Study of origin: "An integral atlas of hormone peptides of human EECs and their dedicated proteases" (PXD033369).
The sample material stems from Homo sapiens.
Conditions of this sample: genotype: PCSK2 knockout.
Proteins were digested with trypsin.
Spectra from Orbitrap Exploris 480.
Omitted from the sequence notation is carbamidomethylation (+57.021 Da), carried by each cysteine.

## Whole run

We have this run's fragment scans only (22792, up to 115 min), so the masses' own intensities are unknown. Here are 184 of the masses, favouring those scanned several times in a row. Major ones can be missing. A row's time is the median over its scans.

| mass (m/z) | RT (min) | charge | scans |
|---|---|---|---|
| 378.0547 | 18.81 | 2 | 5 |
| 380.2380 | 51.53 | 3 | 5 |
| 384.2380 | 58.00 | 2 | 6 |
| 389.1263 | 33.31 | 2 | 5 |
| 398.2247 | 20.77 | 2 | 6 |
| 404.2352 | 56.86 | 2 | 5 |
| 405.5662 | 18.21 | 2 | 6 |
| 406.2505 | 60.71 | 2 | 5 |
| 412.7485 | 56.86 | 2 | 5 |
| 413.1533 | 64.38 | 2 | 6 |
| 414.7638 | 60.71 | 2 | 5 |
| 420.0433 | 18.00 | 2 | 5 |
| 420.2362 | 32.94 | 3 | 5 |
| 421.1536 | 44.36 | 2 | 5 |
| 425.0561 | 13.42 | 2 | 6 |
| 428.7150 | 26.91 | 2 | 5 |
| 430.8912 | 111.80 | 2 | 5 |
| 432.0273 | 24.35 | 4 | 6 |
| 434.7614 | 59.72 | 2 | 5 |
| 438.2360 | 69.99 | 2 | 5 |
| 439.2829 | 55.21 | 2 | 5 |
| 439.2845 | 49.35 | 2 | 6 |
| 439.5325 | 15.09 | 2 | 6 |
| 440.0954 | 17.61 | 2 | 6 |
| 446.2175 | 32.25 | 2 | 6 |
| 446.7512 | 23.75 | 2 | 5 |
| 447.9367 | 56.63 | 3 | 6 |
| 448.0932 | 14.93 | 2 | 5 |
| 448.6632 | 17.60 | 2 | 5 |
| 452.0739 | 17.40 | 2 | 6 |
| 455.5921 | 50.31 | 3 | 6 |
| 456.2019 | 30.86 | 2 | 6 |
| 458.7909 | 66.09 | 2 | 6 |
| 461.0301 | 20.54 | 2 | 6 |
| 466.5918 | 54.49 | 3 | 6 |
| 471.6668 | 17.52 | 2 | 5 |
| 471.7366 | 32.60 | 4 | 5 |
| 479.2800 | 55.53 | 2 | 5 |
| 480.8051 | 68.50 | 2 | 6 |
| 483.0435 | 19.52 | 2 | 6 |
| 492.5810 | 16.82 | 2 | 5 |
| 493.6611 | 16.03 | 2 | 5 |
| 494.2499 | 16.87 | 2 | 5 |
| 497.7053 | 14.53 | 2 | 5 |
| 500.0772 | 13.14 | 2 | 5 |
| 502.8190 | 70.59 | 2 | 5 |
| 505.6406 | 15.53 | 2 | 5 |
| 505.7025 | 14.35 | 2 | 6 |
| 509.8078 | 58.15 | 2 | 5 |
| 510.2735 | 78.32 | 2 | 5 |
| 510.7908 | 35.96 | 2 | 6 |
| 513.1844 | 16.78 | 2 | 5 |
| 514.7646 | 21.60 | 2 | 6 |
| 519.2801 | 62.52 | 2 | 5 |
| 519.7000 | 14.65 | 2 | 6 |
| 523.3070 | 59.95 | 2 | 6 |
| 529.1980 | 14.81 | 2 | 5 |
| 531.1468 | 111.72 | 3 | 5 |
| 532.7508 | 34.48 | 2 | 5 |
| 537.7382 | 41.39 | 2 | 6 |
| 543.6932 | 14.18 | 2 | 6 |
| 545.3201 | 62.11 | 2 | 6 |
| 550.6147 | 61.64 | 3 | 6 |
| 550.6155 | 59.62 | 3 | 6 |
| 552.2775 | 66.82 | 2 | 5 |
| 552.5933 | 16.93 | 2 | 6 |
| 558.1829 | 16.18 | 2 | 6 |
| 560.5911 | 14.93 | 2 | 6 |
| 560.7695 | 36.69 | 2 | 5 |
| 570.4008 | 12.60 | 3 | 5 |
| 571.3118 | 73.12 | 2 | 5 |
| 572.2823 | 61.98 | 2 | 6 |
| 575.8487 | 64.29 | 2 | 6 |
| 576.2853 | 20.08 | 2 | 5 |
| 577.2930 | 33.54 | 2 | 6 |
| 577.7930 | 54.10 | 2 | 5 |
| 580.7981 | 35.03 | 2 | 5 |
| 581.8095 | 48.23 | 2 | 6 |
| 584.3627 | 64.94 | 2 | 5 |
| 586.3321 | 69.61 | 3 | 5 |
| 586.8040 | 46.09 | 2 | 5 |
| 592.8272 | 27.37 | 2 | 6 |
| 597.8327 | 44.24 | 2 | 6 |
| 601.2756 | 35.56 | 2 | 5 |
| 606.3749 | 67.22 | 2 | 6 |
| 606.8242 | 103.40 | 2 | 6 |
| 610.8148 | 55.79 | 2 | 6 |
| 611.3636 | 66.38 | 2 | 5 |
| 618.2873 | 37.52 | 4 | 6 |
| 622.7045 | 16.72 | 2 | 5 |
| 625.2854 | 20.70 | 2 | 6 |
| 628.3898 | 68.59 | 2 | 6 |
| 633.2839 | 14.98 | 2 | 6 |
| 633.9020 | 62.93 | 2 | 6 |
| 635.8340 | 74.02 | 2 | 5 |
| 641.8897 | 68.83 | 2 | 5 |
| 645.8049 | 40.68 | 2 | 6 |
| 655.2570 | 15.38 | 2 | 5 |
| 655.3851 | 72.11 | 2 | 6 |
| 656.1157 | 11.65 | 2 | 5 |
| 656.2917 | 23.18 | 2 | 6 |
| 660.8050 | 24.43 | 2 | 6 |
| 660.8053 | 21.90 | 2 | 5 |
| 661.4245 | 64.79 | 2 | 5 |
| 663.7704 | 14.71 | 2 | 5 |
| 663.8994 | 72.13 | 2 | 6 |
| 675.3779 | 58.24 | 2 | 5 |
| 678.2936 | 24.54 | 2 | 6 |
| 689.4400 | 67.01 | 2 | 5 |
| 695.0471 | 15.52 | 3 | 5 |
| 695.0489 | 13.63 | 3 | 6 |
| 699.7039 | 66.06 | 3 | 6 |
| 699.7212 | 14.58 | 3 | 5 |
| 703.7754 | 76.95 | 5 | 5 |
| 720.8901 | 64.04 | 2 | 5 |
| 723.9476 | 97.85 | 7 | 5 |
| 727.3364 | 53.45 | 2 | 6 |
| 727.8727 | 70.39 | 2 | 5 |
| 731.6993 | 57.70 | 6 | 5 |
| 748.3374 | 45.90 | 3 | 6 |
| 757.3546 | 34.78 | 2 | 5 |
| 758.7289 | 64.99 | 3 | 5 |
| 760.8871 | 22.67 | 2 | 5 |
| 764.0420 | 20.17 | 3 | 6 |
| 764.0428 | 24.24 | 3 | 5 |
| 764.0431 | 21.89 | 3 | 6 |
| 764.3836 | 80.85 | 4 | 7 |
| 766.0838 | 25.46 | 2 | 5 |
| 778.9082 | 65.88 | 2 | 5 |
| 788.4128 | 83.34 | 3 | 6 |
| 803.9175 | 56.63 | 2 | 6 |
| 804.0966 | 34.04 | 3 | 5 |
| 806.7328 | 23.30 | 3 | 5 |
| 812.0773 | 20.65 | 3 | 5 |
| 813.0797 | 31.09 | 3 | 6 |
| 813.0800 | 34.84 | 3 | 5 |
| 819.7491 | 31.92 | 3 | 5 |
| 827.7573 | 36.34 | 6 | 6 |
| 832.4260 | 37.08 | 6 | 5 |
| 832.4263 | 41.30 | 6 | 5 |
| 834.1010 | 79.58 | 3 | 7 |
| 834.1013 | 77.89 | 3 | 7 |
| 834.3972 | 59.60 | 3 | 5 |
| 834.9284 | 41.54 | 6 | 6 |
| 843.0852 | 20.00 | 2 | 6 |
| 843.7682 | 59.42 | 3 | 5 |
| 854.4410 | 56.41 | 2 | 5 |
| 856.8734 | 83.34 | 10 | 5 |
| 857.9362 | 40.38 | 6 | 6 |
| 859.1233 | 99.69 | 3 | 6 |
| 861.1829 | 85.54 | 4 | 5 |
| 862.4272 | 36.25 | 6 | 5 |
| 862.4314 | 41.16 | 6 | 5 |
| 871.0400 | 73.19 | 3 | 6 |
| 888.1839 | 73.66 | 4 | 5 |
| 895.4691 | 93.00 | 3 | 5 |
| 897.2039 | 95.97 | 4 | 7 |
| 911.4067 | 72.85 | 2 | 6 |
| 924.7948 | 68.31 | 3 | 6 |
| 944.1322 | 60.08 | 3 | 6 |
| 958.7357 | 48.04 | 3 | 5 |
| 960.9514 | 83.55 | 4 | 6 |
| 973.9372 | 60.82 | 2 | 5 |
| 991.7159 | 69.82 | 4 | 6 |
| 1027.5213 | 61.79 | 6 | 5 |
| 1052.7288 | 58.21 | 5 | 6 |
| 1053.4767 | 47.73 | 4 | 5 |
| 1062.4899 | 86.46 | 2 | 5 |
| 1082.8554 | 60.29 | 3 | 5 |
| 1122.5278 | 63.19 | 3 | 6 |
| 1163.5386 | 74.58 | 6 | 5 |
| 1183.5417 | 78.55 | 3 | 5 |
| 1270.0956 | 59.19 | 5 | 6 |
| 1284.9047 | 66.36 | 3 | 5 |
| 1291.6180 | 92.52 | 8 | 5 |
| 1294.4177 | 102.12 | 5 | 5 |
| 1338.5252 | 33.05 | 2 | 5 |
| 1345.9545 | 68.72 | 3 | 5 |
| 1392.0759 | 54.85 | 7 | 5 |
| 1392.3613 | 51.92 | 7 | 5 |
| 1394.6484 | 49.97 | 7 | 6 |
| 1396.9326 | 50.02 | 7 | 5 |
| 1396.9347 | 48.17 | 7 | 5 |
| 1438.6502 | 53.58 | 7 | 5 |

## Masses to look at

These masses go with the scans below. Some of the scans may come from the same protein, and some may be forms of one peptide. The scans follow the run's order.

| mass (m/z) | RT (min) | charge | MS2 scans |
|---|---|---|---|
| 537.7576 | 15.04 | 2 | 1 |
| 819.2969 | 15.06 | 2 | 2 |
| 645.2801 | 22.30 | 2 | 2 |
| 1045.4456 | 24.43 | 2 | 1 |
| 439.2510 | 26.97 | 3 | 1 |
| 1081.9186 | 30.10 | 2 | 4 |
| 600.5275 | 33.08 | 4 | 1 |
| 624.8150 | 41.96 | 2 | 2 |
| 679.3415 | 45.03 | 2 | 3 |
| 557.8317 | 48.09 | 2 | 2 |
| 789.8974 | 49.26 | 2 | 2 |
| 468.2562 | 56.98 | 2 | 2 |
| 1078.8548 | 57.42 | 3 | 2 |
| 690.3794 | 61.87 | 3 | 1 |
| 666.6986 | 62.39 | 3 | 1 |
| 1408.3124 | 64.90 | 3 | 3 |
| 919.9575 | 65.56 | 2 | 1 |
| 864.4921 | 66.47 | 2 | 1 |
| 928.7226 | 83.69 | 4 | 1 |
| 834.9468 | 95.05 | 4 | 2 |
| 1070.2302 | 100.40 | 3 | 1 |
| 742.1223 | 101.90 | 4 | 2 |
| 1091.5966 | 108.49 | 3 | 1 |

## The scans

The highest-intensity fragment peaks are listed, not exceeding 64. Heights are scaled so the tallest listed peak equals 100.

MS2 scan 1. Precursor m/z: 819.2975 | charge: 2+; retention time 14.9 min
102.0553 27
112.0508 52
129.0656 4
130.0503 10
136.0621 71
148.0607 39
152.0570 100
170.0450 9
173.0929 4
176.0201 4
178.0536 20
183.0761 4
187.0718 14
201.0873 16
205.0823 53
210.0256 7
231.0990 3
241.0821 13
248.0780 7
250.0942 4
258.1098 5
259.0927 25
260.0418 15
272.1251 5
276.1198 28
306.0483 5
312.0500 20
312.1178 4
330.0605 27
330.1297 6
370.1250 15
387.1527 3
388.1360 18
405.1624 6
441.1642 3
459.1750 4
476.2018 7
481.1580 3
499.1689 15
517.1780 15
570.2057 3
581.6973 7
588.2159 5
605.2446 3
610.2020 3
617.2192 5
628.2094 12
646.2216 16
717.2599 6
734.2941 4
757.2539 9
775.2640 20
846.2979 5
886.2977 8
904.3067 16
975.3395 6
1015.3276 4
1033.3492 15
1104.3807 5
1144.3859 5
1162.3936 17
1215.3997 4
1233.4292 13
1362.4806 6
Peak identities:
y1 148.0607
y2 205.0823
y3 276.1198
y4 405.1624
y5 476.2018
y6 605.2446
b2 259.0927
b3 388.1360
b4 517.1780
b5 646.2216
b6 775.2640
b7 904.3067
b8 1033.3492
b9 1162.3936
b10 1233.4292
b11 1362.4806
y1-H2O 130.0503
y2-H2O 187.0718
y3-H2O 258.1098
y4-H2O 387.1527
b2-H2O 241.0821
b3-H2O 370.1250
b4-H2O 499.1689
b5-H2O 628.2094
b6-H2O 757.2539
b7-H2O 886.2977
b9-H2O 1144.3859
a1 102.0553
a2 231.0990
int. AG 129.0656
int. EA-CO 173.0929
int. EA-H2O 183.0761
int. EA 201.0873
int. AEA 272.1251
int. EEA-H2O 312.1178
int. EEA 330.1297
int. EEEA 459.1750
Likeliest peptide: EEEEEEEEEAEAGE
ID confidence: almost certain

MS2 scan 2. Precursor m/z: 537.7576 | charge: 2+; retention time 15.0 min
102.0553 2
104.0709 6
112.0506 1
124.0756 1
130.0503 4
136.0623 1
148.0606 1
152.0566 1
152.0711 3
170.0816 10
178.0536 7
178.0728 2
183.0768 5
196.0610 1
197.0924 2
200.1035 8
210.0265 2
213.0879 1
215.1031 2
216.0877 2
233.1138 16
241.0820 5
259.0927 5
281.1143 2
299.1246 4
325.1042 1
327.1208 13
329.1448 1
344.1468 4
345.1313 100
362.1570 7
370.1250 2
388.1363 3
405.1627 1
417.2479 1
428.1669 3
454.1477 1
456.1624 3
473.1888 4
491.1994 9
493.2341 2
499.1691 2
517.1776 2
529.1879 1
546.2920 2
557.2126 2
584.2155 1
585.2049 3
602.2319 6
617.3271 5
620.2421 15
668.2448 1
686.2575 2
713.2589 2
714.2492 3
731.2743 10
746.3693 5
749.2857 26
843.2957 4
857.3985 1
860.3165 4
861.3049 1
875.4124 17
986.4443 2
Peak identities:
y1 148.0606
y3 417.2479
y4 546.2920
y5 617.3271
y6 746.3693
y7 875.4124
b2 200.1035
b3 329.1448
y1-H2O 130.0503
y7-H2O 857.3985
y8-NH3 986.4443
y8-H2O++ 493.2341
b2-NH3 183.0768
immonium E 102.0553
Likeliest peptide: AQEEAERLE
ID confidence: almost certain

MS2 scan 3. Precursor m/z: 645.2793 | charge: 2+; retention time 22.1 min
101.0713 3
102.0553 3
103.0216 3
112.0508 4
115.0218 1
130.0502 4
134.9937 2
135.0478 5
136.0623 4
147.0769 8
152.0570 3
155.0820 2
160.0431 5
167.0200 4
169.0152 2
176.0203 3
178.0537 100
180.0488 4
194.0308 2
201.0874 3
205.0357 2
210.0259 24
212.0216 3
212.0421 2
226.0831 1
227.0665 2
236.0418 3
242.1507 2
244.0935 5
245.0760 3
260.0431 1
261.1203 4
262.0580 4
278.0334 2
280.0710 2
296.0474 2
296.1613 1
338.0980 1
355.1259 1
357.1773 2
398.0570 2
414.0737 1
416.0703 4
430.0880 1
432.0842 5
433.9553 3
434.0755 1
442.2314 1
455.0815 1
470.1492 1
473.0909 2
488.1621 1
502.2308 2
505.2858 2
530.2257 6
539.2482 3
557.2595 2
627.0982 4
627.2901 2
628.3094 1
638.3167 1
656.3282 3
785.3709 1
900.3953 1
Peak identities:
y1 147.0769
y2 261.1203
b2 201.0874
b4 442.2314
b5 557.2595
b6 656.3282
b7 785.3709
b8 900.3953
y1-NH3 130.0502
y2-NH3 244.0935
y4-NH3 488.1621
b3-H2O 296.1613
b5-H2O 539.2482
b6-H2O 638.3167
a1 102.0553
immonium Q 101.0713
Likeliest peptide: EALQDVEDENQ
ID confidence: highly likely

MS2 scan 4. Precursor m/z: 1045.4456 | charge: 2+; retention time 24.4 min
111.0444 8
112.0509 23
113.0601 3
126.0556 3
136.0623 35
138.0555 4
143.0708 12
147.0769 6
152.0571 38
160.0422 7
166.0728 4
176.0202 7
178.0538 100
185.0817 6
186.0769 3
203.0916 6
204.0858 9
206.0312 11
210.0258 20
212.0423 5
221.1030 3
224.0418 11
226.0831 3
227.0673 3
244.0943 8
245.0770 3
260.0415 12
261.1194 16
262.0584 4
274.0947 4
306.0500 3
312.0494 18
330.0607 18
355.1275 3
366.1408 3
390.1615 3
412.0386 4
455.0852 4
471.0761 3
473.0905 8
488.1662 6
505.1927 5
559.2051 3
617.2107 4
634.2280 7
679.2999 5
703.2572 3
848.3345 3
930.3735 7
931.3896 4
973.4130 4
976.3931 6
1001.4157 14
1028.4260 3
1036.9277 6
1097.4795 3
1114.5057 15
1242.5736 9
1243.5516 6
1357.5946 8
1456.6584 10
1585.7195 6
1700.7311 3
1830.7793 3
Relative to scan 3, this peptide measures about 800.33 Da heavier. The peaks in common include scan 3's y1 and y2. Shifted by that mass: scan 3's b2 to 1001.4157 (b9 here), b4 to 1242.5736 (b11 here), b5 to 1357.5946 (b12 here), b6 to 1456.6584 (b13 here), b7 to 1585.7195 (b14 here).
Peak identities:
y1 147.0769
y2 261.1194
y3 390.1615
y4 505.1927
y5 634.2280
y7 848.3345
y8 976.3931
b5 559.2051
b8 930.3735
b9 1001.4157
b10 1114.5057
b11 1242.5736
b12 1357.5946
b12++ 679.2999
b13 1456.6584
b14 1585.7195
b15 1700.7311
y2-NH3 244.0943
y4-NH3 488.1662
y5-NH3 617.2107
b10-NH3 1097.4795
precursor-NH3++ 1036.9277
Likeliest peptide: DGEEQNKEALQDVEDENQ
ID confidence: almost certain

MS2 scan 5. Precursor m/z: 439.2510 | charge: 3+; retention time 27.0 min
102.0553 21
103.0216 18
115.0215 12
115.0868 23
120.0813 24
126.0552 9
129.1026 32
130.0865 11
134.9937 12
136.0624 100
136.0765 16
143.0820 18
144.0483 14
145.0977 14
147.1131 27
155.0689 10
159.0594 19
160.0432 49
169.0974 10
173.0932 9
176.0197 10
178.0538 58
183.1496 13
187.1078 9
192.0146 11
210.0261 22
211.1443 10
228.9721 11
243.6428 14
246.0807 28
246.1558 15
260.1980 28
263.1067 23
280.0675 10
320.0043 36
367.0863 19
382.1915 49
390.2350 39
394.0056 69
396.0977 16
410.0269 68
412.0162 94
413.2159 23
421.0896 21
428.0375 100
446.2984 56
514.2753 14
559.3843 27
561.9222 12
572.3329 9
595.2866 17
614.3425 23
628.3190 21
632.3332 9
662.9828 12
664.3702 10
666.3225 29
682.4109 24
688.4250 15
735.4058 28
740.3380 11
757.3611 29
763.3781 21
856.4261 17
Peak identities:
y1 147.1131
y2 260.1980
y4 446.2984
y5 559.3843
y6 688.4250
y10++ 572.3329
b2 173.0932
b5 514.2753
b6 628.3190
b7 757.3611
y1-H2O 129.1026
y1-NH3 130.0865
b7-NH3 740.3380
a2 145.0977
immonium E 102.0553
Likeliest peptide: TARNANELSVLK
ID confidence: almost certain

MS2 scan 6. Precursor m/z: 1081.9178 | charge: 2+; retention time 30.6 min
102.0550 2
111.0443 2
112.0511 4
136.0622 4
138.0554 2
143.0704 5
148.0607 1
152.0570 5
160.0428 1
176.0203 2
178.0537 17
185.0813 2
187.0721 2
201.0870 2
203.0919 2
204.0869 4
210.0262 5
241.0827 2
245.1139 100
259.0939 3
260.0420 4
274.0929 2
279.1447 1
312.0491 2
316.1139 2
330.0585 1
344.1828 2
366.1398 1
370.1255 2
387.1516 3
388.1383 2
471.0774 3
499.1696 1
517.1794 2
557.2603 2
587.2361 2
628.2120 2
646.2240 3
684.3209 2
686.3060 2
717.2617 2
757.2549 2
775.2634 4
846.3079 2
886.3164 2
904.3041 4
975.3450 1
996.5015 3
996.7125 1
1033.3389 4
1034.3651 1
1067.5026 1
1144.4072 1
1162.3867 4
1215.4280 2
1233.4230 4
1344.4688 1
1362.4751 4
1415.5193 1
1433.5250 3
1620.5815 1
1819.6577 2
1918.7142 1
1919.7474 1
Compared with scan 1, this peptide measures about 525.24 Da heavier. The peaks in common include that scan's b5, b6, b7, b8, b9, b10, b11 and y1.
Peak identities:
y1 148.0607
y2 245.1139
y3 344.1828
b2 259.0939
b3 388.1383
b4 517.1794
b5 646.2240
b6 775.2634
b7 904.3041
b8 1033.3389
b9 1162.3867
b10 1233.4230
b11 1362.4751
b12 1433.5250
b16 1819.6577
b17 1918.7142
b2-H2O 241.0827
b3-H2O 370.1255
b4-H2O 499.1696
b5-H2O 628.2120
b6-H2O 757.2549
b10-H2O 1215.4280
b11-H2O 1344.4688
b12-H2O 1415.5193
a1 102.0550
int. GE 187.0721
int. EA 201.0870
int. GEE 316.1139
int. EAGE 387.1516
Likeliest peptide: EEEEEEEEEAEAGEEAVPE
ID confidence: almost certain

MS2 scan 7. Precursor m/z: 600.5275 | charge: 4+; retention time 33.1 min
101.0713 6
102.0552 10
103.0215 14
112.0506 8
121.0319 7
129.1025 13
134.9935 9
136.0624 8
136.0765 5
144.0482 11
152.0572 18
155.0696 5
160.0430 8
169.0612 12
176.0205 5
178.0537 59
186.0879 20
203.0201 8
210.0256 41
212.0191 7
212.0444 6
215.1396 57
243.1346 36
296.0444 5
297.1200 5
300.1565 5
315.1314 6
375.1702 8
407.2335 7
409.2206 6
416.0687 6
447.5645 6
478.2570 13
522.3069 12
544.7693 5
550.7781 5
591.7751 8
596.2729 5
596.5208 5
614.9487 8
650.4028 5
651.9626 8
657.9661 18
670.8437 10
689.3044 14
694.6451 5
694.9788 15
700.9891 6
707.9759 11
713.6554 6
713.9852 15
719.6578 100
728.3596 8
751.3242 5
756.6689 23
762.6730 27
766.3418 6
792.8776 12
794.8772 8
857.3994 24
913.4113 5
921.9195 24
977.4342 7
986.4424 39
Peak identities:
y3 409.2206
y4 522.3069
y5 650.4028
y8++ 478.2570
y11++ 670.8437
y11+++ 447.5645
y12++ 728.3596
y13++ 792.8776
y14++ 857.3994
y15++ 921.9195
y15+++ 614.9487
y16++ 986.4424
y16+++ 657.9661
y18+++ 719.6578
y19+++ 762.6730
b2 243.1346
b3 300.1565
y15-NH3++ 913.4113
y16-H2O++ 977.4342
a2 215.1396
precursor-NH3++++ 596.2729
int. GQ 186.0879
int. EGQ-H2O 297.1200
int. EGQ 315.1314
immonium Q 101.0713
immonium E 102.0552
precursor-NH3++++ isotope 596.5208
Likeliest peptide: LEGQEEEEDNRDSSMKLSFR
ID confidence: almost certain

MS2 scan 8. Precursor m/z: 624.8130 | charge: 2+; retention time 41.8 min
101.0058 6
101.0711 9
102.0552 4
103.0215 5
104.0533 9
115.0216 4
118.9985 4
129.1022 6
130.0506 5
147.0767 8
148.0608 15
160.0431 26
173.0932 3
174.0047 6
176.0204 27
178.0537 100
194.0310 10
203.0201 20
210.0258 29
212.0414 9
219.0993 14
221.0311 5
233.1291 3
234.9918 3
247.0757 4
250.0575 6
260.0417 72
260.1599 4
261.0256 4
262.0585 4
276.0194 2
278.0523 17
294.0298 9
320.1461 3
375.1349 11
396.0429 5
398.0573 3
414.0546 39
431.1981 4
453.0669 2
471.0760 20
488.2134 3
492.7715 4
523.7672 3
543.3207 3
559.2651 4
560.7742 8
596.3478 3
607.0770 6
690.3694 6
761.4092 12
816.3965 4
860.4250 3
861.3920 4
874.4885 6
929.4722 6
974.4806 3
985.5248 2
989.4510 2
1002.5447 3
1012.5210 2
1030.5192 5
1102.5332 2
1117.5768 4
Peak identities:
y1 148.0608
y2 219.0993
y3 320.1461
y6 690.3694
y7 761.4092
y8 874.4885
y9 1002.5447
y10 1117.5768
b2 247.0757
b3 375.1349
b4 488.2134
b5 559.2651
b7 816.3965
b8 929.4722
b9 1030.5192
y1-H2O 130.0506
y9-NH3 985.5248
y9-H2O++ 492.7715
b9-H2O 1012.5210
immonium Q 101.0711
immonium E 102.0552
immonium M 104.0533
Likeliest peptide: MDQLAKELTAE
ID confidence: almost certain

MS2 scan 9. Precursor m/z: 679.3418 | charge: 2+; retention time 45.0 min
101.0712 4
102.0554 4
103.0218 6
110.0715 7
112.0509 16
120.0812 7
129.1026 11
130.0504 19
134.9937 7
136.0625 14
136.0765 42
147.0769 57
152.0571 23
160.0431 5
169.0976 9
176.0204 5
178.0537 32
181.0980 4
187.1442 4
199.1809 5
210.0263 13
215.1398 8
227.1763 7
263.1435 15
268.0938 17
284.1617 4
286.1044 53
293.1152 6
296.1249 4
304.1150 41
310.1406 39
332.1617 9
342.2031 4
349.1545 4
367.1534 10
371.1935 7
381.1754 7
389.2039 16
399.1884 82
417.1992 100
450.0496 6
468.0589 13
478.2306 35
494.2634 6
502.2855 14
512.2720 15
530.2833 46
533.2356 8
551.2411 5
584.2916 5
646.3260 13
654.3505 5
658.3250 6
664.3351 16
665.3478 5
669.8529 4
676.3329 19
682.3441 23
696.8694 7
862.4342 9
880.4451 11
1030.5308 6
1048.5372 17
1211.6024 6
Peak identities:
y1 147.0769
y2 310.1406
y3 381.1754
y4 478.2306
y6 676.3329
b7 682.3441
b9 880.4451
b11 1048.5372
b12 1211.6024
y1-NH3 130.0504
y2-NH3 293.1152
y6-H2O 658.3250
b3-H2O 296.1249
b7-H2O 664.3351
b9-H2O 862.4342
b11-H2O 1030.5308
a1 102.0554
a7 654.3505
int. PAY 332.1617
immonium Q 101.0712
immonium Y 136.0765
Likeliest peptide: EPSAPSIPTPAYQ
ID confidence: highly likely

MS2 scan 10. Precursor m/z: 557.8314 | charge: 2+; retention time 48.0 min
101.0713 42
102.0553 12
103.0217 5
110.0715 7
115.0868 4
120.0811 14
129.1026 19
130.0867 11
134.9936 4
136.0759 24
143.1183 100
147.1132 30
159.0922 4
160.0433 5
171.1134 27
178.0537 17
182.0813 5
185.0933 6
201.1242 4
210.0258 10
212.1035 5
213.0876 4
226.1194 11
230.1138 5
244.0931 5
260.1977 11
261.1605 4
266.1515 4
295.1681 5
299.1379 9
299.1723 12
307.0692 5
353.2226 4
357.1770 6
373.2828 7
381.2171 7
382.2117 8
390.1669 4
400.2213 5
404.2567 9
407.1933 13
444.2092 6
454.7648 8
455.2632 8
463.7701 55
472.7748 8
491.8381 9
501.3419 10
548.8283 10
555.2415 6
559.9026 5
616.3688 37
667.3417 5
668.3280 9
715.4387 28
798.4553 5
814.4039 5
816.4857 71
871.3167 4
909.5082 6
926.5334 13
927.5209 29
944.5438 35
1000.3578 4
Peak identities:
y1 147.1132
y2 260.1977
y3 373.2828
y4 501.3419
y5 616.3688
y6 715.4387
y7 816.4857
y8 944.5438
y8++ 472.7748
b2 171.1134
b3 299.1723
b4 400.2213
y1-H2O 129.1026
y1-NH3 130.0867
y8-H2O 926.5334
y8-NH3 927.5209
y8-H2O++ 463.7701
b4-H2O 382.2117
a2 143.1183
precursor-H2O++ 548.8283
int. TV 201.1242
int. QT-H2O 212.1035
int. QT 230.1138
int. DQ 244.0931
int. DQL 357.1770
int. QTVD 444.2092
immonium Q 101.0713
Likeliest peptide: GIQTVDQLIK
ID confidence: almost certain

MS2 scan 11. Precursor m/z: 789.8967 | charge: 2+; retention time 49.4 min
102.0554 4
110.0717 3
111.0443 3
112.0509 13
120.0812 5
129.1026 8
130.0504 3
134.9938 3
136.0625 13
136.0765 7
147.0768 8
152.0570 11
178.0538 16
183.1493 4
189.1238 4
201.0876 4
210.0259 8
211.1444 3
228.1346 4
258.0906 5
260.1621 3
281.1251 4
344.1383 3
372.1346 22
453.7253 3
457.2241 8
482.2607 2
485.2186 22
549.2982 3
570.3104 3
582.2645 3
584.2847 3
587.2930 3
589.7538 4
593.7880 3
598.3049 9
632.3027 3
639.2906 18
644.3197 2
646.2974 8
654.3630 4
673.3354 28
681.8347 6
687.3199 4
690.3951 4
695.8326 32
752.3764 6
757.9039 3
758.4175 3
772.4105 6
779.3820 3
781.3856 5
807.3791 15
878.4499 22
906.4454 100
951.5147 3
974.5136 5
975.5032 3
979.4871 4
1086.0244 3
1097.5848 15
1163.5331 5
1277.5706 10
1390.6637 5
Peak identities:
y2 189.1238
y6 673.3354
y7 772.4105
b6 587.2930
b7 644.3197
b8 807.3791
b9 906.4454
b9++ 453.7253
b11 1163.5331
b11++ 582.2645
b12 1277.5706
b12++ 639.2906
b13 1390.6637
b13++ 695.8326
b14++ 752.3764
b13-NH3++ 687.3199
a8 779.3820
a9 878.4499
precursor-NH3++ 781.3856
int. NI 228.1346
int. PC 258.0906
int. PCN 372.1346
int. PCNI 485.2186
int. PCNIL 598.3049
immonium Y 136.0765
Likeliest peptide: SRSGQAGYVPCNILG
ID confidence: almost certain

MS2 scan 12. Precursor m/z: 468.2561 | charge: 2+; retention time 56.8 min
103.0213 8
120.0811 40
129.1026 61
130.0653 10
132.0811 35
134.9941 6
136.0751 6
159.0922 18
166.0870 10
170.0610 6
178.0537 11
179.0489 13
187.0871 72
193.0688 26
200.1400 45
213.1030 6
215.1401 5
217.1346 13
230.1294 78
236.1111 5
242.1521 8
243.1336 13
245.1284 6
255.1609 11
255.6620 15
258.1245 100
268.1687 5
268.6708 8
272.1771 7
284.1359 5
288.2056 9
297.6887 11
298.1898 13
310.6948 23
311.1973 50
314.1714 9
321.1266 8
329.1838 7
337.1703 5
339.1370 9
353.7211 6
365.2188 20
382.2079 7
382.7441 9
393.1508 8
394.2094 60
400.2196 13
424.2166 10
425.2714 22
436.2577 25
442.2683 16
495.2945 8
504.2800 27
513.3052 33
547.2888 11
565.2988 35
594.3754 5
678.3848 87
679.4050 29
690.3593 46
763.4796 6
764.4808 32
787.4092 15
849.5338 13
Peak identities:
y1 166.0870
y3 365.2188
y4 436.2577
y5 565.2988
y6 678.3848
b2 258.1245
y5-H2O 547.2888
a2 230.1294
int. LEA 314.1714
int. EAK 329.1838
int. EAKA 400.2196
int. LEAK 442.2683
immonium F 120.0811
immonium W 159.0922
Likeliest peptide: AWLEAKAF
ID confidence: almost certain

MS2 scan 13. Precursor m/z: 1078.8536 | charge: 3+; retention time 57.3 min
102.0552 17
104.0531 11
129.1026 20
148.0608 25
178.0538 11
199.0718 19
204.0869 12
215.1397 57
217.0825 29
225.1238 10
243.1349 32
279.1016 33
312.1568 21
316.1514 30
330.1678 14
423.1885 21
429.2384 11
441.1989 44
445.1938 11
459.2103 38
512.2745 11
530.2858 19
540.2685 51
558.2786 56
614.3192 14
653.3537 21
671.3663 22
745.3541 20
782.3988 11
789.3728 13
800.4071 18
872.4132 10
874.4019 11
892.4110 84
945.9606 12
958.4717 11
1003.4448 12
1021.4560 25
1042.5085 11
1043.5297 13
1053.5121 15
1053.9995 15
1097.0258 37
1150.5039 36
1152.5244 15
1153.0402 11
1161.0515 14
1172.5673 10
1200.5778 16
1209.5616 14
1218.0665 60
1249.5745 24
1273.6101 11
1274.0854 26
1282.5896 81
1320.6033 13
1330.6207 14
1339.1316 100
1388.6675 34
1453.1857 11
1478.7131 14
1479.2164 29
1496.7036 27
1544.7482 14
Peak identities:
y21++ 1153.0402
y23++ 1282.5896
y24++ 1339.1316
b5 558.2786
b6 671.3663
b16++ 872.4132
b28++ 1544.7482
y1-H2O 129.1026
y22-H2O++ 1209.5616
y23-H2O++ 1273.6101
y23-NH3++ 1274.0854
y24-NH3++ 1330.6207
b5-H2O 540.2685
b6-H2O 653.3537
b7-NH3 782.3988
b19-H2O++ 1021.4560
immonium M 104.0531
Likeliest peptide: K(carb)DSALIQMADGNQSQLAMNHLNGQKMYGK
ID confidence: less likely
Lower-ranked matches: (carb)-KDSALIQMADGNQSQLAMNHLNGQKMYGK (less likely)

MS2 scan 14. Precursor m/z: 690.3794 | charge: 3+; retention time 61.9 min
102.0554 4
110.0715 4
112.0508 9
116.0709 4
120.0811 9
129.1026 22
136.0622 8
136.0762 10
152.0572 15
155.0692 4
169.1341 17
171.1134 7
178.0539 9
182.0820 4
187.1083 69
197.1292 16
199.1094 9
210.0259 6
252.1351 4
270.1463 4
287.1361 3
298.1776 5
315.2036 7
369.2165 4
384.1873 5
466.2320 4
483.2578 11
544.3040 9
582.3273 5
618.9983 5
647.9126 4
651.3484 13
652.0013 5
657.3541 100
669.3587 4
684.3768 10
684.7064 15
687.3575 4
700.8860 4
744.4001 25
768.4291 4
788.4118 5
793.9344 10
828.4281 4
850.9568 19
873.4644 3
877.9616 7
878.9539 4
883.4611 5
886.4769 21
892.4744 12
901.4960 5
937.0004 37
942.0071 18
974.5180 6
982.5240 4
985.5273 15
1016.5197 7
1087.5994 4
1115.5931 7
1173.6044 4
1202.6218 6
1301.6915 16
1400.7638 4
Peak identities:
y2 187.1083
y3 315.2036
y7 873.4644
y8 974.5180
y9 1087.5994
y9++ 544.3040
y10 1202.6218
y11 1301.6915
y11++ 651.3484
y12 1400.7638
y12++ 700.8860
y13++ 744.4001
y14++ 793.9344
y15++ 850.9568
y16++ 886.4769
y17++ 937.0004
y18++ 985.5273
y18+++ 657.3541
b2 197.1292
b3 298.1776
b4 369.2165
b5 483.2578
b6 582.3273
b7 669.3587
b8 768.4291
b10 982.5240
b16++ 877.9616
b17++ 942.0071
b5-NH3 466.2320
a2 169.1341
precursor-H2O+++ 684.3768
precursor-NH3+++ 684.7064
int. PT-CO 171.1134
int. PT 199.1094
int. PTA-H2O 252.1351
int. PTA 270.1463
int. TAN 287.1361
int. PTAN 384.1873
immonium E 102.0554
Likeliest peptide: VPTANVSVVDLTCRLEKPA
ID confidence: almost certain

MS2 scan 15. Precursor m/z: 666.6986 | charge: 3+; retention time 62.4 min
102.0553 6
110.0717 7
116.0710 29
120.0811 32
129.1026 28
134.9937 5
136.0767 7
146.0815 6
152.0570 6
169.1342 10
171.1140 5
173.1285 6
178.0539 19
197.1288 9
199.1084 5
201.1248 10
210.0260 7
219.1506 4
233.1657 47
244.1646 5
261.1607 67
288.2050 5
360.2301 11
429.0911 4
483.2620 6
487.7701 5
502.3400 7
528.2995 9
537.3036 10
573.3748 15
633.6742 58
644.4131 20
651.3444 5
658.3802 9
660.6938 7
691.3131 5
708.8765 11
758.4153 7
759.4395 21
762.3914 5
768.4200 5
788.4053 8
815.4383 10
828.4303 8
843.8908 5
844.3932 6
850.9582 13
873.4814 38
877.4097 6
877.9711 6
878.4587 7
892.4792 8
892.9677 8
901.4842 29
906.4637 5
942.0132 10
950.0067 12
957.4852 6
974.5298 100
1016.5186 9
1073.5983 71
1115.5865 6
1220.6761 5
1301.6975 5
Compared with scan 14, the neutral mass is about 71.04 Da lighter. The peaks in common include that scan's b2, b5, b8, b16++ and b17++. Shifted by that mass, divided by the ion's charge: that scan's y2 to 116.0710 (y1 here), y3 to 244.1646 (y2 here), y13++ to 708.8765 (y12++ here), y14++ to 758.4153 (y13++ here), y15++ to 815.4383 (y14++ here).
Peak identities:
y1 116.0710
y2 244.1646
y12++ 708.8765
y13++ 758.4153
y14++ 815.4383
y15++ 850.9582
y16++ 901.4842
y17++ 950.0067
y17+++ 633.6742
b2 197.1288
b5 483.2620
b8 768.4200
b16++ 877.9711
b17++ 942.0132
y16-H2O++ 892.4792
y16-NH3++ 892.9677
b7-H2O 651.3444
a2 169.1342
precursor-H2O+++ 660.6938
immonium E 102.0553
Likeliest peptide: VPTANVSVVDLTCRLEKP
ID confidence: almost certain

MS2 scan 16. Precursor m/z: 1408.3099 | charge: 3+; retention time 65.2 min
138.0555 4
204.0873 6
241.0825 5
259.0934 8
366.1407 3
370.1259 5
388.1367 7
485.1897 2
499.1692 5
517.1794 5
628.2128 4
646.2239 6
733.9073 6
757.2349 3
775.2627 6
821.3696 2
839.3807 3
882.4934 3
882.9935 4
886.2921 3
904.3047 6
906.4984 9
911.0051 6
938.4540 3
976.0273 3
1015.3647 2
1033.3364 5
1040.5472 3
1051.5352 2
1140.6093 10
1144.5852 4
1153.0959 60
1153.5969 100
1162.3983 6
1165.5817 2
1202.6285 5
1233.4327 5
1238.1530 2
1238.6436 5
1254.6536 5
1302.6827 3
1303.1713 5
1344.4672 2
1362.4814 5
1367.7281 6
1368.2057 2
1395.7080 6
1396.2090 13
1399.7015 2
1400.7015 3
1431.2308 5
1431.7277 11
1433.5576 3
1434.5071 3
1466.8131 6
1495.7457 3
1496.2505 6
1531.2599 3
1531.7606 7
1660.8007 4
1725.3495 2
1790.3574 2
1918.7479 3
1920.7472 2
Compared with scan 6, the neutral mass is about 2060.09 Da heavier. Recurring here: scan 6's b4, b5, b6, b7, b9, b10, b11 and b17.
Peak identities:
y8 906.4984
y10 1140.6093
y11 1254.6536
y12 1367.7281
y13 1466.8131
y13++ 733.9073
y16++ 882.4934
y17++ 911.0051
y21++ 1153.0959
y22++ 1202.6285
y23++ 1238.1530
y24++ 1302.6827
y26++ 1395.7080
y27++ 1431.2308
y28++ 1495.7457
y29++ 1531.2599
b2 259.0934
b3 388.1367
b4 517.1794
b5 646.2239
b6 775.2627
b7 904.3047
b9 1162.3983
b10 1233.4327
b11 1362.4814
b17 1918.7479
y21-NH3++ 1144.5852
b2-H2O 241.0825
b3-H2O 370.1259
b4-H2O 499.1692
b5-H2O 628.2128
b7-H2O 886.2921
b11-H2O 1344.4672
int. PEEE 485.1897
y16++ isotope 882.9935
y21++ isotope 1153.5969
y26++ isotope 1396.2090
y27++ isotope 1431.7277
y28++ isotope 1496.2505
y29++ isotope 1531.7606
Likeliest peptide: EEEEEEEEEAEAGEEAVPEEEGPTVVLNPHPSLGYKEI
ID confidence: almost certain

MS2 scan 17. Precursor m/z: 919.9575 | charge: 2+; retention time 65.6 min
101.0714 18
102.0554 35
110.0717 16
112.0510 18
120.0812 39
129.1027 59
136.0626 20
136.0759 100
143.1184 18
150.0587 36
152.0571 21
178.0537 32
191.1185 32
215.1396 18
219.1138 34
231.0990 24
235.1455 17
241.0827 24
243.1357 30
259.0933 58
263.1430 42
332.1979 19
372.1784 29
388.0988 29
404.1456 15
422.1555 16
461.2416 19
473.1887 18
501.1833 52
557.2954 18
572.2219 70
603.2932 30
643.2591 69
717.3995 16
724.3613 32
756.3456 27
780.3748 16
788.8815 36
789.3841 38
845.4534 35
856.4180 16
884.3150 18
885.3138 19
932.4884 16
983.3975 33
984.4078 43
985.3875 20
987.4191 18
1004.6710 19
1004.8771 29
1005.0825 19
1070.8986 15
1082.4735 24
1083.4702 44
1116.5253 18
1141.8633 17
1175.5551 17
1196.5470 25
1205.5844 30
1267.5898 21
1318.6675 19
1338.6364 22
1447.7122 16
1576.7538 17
Peak identities:
y1 150.0587
y2 263.1430
b2 219.1138
b3 332.1979
b4 461.2416
b6 717.3995
b7 845.4534
b8 932.4884
b11 1205.5844
b11++ 603.2932
b12 1318.6675
b13 1447.7122
b13++ 724.3613
b14 1576.7538
b14++ 788.8815
b14-NH3++ 780.3748
a2 191.1185
int. ELE 372.1784
immonium Q 101.0714
immonium E 102.0554
immonium F 120.0812
b14++ isotope 789.3841
Likeliest peptide: AFLEKQQSGSELEELM
ID confidence: almost certain

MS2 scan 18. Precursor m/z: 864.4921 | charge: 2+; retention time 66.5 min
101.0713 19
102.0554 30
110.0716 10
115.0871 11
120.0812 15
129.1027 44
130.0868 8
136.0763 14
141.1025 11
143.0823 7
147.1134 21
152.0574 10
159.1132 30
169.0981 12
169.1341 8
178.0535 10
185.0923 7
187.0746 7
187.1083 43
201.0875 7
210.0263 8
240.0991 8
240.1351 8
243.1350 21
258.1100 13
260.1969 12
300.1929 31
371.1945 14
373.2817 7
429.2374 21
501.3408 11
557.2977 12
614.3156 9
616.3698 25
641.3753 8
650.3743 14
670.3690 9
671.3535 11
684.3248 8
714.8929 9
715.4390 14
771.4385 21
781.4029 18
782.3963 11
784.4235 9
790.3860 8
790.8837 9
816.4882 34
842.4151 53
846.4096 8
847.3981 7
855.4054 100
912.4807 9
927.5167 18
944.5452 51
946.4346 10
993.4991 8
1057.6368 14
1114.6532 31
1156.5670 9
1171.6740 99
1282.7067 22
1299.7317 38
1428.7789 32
Against scan 10, this peptide measures about 613.32 Da heavier. Recurring here: scan 10's y1, y2, y3, y4, y5, y6, y7 and y8. Shifted by that mass: that scan's b2 to 784.4235 (b8 here), b3 to 912.4807 (b9 here).
Peak identities:
y1 147.1134
y2 260.1969
y3 373.2817
y4 501.3408
y5 616.3698
y6 715.4390
y7 816.4882
y8 944.5452
y9 1057.6368
y10 1114.6532
y11 1171.6740
y12 1299.7317
y12++ 650.3743
y13 1428.7789
y13++ 714.8929
y14++ 771.4385
b2 187.1083
b3 300.1929
b4 429.2374
b5 557.2977
b6 614.3156
b8 784.4235
b9 912.4807
y1-H2O 129.1027
y1-NH3 130.0868
y8-NH3 927.5167
y12-NH3 1282.7067
b2-H2O 169.0981
a2 159.1132
int. EQ-H2O 240.0991
int. IE 243.1350
int. EQ 258.1100
int. IEQ 371.1945
immonium Q 101.0713
immonium E 102.0554
Likeliest peptide: SVIEQGGIQTVDQLIK
ID confidence: almost certain

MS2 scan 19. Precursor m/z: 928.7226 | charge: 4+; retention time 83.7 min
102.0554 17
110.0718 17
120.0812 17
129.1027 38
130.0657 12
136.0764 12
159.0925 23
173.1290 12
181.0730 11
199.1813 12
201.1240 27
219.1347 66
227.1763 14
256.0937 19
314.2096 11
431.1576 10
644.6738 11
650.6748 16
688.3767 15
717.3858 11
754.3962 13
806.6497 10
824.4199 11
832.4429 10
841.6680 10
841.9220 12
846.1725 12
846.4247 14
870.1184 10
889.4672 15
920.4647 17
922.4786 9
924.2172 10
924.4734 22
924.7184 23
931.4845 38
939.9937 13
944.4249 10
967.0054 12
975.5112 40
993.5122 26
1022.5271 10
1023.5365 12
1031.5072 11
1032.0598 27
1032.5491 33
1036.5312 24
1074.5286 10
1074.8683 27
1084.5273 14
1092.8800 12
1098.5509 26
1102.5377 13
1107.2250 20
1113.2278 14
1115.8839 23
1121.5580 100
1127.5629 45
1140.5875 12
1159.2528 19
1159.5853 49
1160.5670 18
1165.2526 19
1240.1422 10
Peak identities: none
Likeliest peptide: unknown

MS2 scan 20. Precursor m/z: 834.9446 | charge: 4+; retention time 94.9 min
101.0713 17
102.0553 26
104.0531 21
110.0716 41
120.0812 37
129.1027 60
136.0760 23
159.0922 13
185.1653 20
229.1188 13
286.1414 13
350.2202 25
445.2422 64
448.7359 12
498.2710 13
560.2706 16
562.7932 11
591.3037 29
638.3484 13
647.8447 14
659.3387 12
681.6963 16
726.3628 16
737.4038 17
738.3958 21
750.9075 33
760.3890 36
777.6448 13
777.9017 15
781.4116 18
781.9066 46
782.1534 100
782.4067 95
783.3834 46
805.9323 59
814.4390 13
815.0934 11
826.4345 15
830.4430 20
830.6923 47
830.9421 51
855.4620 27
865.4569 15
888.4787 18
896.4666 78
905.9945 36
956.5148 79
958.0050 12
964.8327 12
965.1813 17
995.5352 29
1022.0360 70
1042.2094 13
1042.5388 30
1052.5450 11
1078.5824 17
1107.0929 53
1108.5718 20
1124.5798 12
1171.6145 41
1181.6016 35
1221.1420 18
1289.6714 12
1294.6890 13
Peak identities:
y5 445.2422
y6 560.2706
y7 659.3387
y8 760.3890
y9 888.4787
y13 1289.6714
y15++ 737.4038
y16++ 805.9323
y17++ 855.4620
y18++ 905.9945
y19++ 956.5148
y20++ 1022.0360
y20+++ 681.6963
y21++ 1078.5824
y22++ 1107.0929
y22+++ 738.3958
y23++ 1171.6145
y23+++ 781.4116
y24++ 1221.1420
y24+++ 814.4390
y30+++ 1042.2094
y30++++ 781.9066
b3 350.2202
b6 726.3628
b7 783.3834
b8 896.4666
b8++ 448.7359
b9 995.5352
b9++ 498.2710
b10 1124.5798
b10++ 562.7932
b11 1181.6016
b11++ 591.3037
b12 1294.6890
b12++ 647.8447
b27+++ 964.8327
y1-H2O 129.1027
a2 185.1653
precursor-H2O++++ 830.4430
precursor-NH3++++ 830.6923
int. VE 229.1188
int. VEG 286.1414
immonium Q 101.0713
immonium E 102.0553
immonium M 104.0531
immonium H 110.0716
immonium F 120.0812
y30++++ isotope 782.1534
y30++++ 2nd isotope 782.4067
precursor-NH3++++ isotope 830.9421
y30+++ isotope 1042.5388
Likeliest peptide: VIHDNFGIVEGLMTTVHAITATQKTVDGPSGK
ID confidence: almost certain

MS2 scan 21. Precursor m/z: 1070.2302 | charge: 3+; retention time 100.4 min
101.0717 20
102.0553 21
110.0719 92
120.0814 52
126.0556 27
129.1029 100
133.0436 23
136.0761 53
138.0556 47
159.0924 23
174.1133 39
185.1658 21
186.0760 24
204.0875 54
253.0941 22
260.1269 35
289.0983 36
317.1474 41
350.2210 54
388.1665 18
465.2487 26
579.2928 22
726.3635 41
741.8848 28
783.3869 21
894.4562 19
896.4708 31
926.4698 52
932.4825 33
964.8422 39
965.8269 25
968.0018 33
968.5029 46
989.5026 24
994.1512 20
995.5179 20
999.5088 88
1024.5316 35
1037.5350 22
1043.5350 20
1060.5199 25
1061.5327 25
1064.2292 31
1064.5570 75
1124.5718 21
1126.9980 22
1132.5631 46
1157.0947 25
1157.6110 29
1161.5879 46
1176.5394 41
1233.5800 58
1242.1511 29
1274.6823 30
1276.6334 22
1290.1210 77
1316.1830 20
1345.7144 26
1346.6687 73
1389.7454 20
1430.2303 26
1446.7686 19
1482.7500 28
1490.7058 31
Against scan 20, this peptide measures about 128.08 Da lighter. Shared peaks include scan 20's b3, b6, b7, b8 and b10. Moved by the same mass, divided by the ion's charge: that scan's y13 to 1161.5879 (y12 here), y16++ to 741.8848 (y15++ here), y24++ to 1157.0947 (y23++ here), y30+++ to 999.5088 (y29+++ here).
Peak identities:
y3 260.1269
y4 317.1474
y10 989.5026
y11 1060.5199
y12 1161.5879
y13 1274.6823
y14 1345.7144
y15 1482.7500
y15++ 741.8848
y23++ 1157.0947
y25++ 1242.1511
y28++ 1430.2303
y29+++ 999.5088
b3 350.2210
b4 465.2487
b5 579.2928
b6 726.3635
b7 783.3869
b8 896.4708
b10 1124.5718
b17++ 932.4825
b18++ 968.0018
b19++ 1024.5316
b27++ 1446.7686
a2 185.1658
precursor-H2O+++ 1064.2292
precursor-NH3+++ 1064.5570
int. HD 253.0941
immonium Q 101.0717
immonium E 102.0553
immonium H 110.0719
immonium F 120.0814
b18++ isotope 968.5029
y11 isotope 1061.5327
Likeliest peptide: VIHDNFGIVEGLMTTVHAITATQKTVDGPSG
ID confidence: almost certain

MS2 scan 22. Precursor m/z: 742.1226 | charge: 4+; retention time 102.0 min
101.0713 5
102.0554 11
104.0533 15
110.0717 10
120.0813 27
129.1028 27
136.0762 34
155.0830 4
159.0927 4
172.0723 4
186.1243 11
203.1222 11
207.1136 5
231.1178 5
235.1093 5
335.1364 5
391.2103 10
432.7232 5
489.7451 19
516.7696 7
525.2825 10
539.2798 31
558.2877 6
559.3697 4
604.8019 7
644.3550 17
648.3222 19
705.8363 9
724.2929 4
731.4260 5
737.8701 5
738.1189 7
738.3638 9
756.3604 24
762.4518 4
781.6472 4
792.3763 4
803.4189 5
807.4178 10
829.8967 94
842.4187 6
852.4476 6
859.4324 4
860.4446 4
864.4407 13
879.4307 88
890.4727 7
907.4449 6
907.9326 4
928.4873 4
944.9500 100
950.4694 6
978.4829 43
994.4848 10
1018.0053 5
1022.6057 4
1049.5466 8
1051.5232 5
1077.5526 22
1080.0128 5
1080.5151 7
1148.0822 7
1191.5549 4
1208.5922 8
Peak identities:
y10++ 648.3222
y11++ 705.8363
y12++ 756.3604
y13++ 829.8967
y14++ 879.4307
y15++ 944.9500
y16++ 994.4848
y18++ 1080.0128
b2 235.1093
b3 391.2103
b6 644.3550
b7 807.4178
b8 864.4407
b8++ 432.7232
b9 978.4829
b9++ 489.7451
b10 1077.5526
b10++ 539.2798
b11 1208.5922
b11++ 604.8019
a2 207.1136
int. PG 155.0830
int. GN 172.0723
int. VM-CO 203.1222
int. VM 231.1178
int. YGN 335.1364
immonium Q 101.0713
immonium M 104.0533
immonium F 120.0813
immonium Y 136.0762
immonium W 159.0927
y18++ isotope 1080.5151
Likeliest peptide: AYRPGVYGNVMVFTDWIYRQMRADG
ID confidence: almost certain

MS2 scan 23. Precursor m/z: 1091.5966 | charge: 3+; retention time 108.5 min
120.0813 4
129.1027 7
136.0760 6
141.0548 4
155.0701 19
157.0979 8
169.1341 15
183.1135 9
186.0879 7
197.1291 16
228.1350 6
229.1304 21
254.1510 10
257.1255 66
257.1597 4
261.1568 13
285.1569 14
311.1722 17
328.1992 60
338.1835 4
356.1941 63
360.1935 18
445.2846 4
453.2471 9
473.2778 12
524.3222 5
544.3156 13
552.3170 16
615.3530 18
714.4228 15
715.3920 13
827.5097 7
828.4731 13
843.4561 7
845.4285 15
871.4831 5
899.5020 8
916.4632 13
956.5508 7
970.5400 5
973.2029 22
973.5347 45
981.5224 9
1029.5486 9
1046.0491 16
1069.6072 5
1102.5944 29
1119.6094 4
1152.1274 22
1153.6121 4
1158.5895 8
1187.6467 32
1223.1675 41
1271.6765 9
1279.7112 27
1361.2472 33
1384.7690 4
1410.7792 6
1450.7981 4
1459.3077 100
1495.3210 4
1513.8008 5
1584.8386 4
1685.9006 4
Peak identities:
y2 261.1568
y8 845.4285
y9 916.4632
y10 1029.5486
y11 1158.5895
y12 1271.6765
y13 1384.7690
y14 1513.8008
y15 1584.8386
y16 1685.9006
y16++ 843.4561
y18++ 981.5224
y19++ 1046.0491
y20++ 1102.5944
y21++ 1152.1274
y22++ 1187.6467
y23++ 1223.1675
y24++ 1279.7112
y25++ 1361.2472
y26++ 1410.7792
y27++ 1459.3077
b2 157.0979
b3 228.1350
b4 285.1569
b5 356.1941
b6 453.2471
b7 552.3170
b9 828.4731
b10 899.5020
b11 970.5400
b12 1069.6072
y27-NH3++ 1450.7981
b5-H2O 338.1835
a2 129.1027
a4 257.1597
a5 328.1992
a7 524.3222
int. PV-CO 169.1341
int. NA 186.0879
int. PV 197.1291
int. NAA 257.1255
int. PVY 360.1935
int. PVYL 473.2778
int. PVYLA 544.3156
int. PVYLAA 615.3530
immonium Y 136.0760
Likeliest peptide: VGAGAPVYLAAVLEYLTAEILELAGNAARDNK
ID confidence: almost certain

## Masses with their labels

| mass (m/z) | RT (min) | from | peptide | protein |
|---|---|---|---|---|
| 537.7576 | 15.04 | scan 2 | AQEEAERLE | EZR |
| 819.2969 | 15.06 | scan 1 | EEEEEEEEEAEAGE | CHGA |
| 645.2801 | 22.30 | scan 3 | EALQDVEDENQ | YWHAE |
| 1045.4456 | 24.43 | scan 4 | DGEEQNKEALQDVEDENQ | YWHAE |
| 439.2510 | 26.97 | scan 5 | TARNANELSVLK | EPS8L2 |
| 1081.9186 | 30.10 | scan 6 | EEEEEEEEEAEAGEEAVPE | CHGA |
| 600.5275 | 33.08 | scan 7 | LEGQEEEEDNRDSSMKLSFR | CHGA |
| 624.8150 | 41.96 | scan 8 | MDQLAKELTAE | CHGA |
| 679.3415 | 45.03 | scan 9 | EPSAPSIPTPAYQ | PDCD6IP |
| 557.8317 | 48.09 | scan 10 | GIQTVDQLIK | PDCD6IP |
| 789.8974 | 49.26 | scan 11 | SRSGQAGYVPCNILG | EPS8L2 |
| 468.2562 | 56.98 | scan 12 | AWLEAKAF | EPS8L2 |
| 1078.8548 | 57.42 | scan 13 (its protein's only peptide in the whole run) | K(carb)DSALIQMADGNQSQLAMNHLNGQKMYGK (only a guess) | PTBP2, if the peptide is right (rests on one peptide) |
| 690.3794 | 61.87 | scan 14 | VPTANVSVVDLTCRLEKPA | GAPDH |
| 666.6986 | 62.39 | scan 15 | VPTANVSVVDLTCRLEKP | GAPDH |
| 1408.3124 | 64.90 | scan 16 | EEEEEEEEEAEAGEEAVPEEEGPTVVLNPHPSLGYKEI | CHGA |
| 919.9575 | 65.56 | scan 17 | AFLEKQQSGSELEELM | EPS8L2 |
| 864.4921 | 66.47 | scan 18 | SVIEQGGIQTVDQLIK | PDCD6IP |
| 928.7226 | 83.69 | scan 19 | no label | - |
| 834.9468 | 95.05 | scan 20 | VIHDNFGIVEGLMTTVHAITATQKTVDGPSGK | GAPDH |
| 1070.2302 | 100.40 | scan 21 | VIHDNFGIVEGLMTTVHAITATQKTVDGPSG | GAPDH |
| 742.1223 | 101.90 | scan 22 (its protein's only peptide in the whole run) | AYRPGVYGNVMVFTDWIYRQMRADG | TMPRSS2 (rests on one peptide) |
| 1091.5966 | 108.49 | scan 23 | VGAGAPVYLAAVLEYLTAEILELAGNAARDNK | H2AC6 (or a close relative) |

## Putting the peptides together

- Scans 1, 6, 7, 8 and 16: 5 peptides of Chromogranin-A (CHGA, P10645). These scans cover residues 228-265, 345-355 and 358-377 of its 457 residues.
- Scans 3 and 4: 2 peptides of 14-3-3 protein epsilon (YWHAE, P62258). These scans cover residues 238-255 of its 255 residues.
- Scans 5, 11, 12 and 17: 4 peptides of Epidermal growth factor receptor kinase substrate 8-like protein 2 (EPS8L2, Q9H6S3). These scans cover residues 504-515, 533-547, 635-642 and 686-701 of its 715 residues.
- Scans 9, 10 and 18: 3 peptides of Programmed cell death 6-interacting protein (PDCD6IP, Q8WUM4). These scans cover residues 423-438 and 716-728 of its 868 residues.
- Scans 14, 15, 20 and 21: 4 peptides of Glyceraldehyde-3-phosphate dehydrogenase (GAPDH, P04406). These scans cover residues 163-194 and 235-253 of its 335 residues.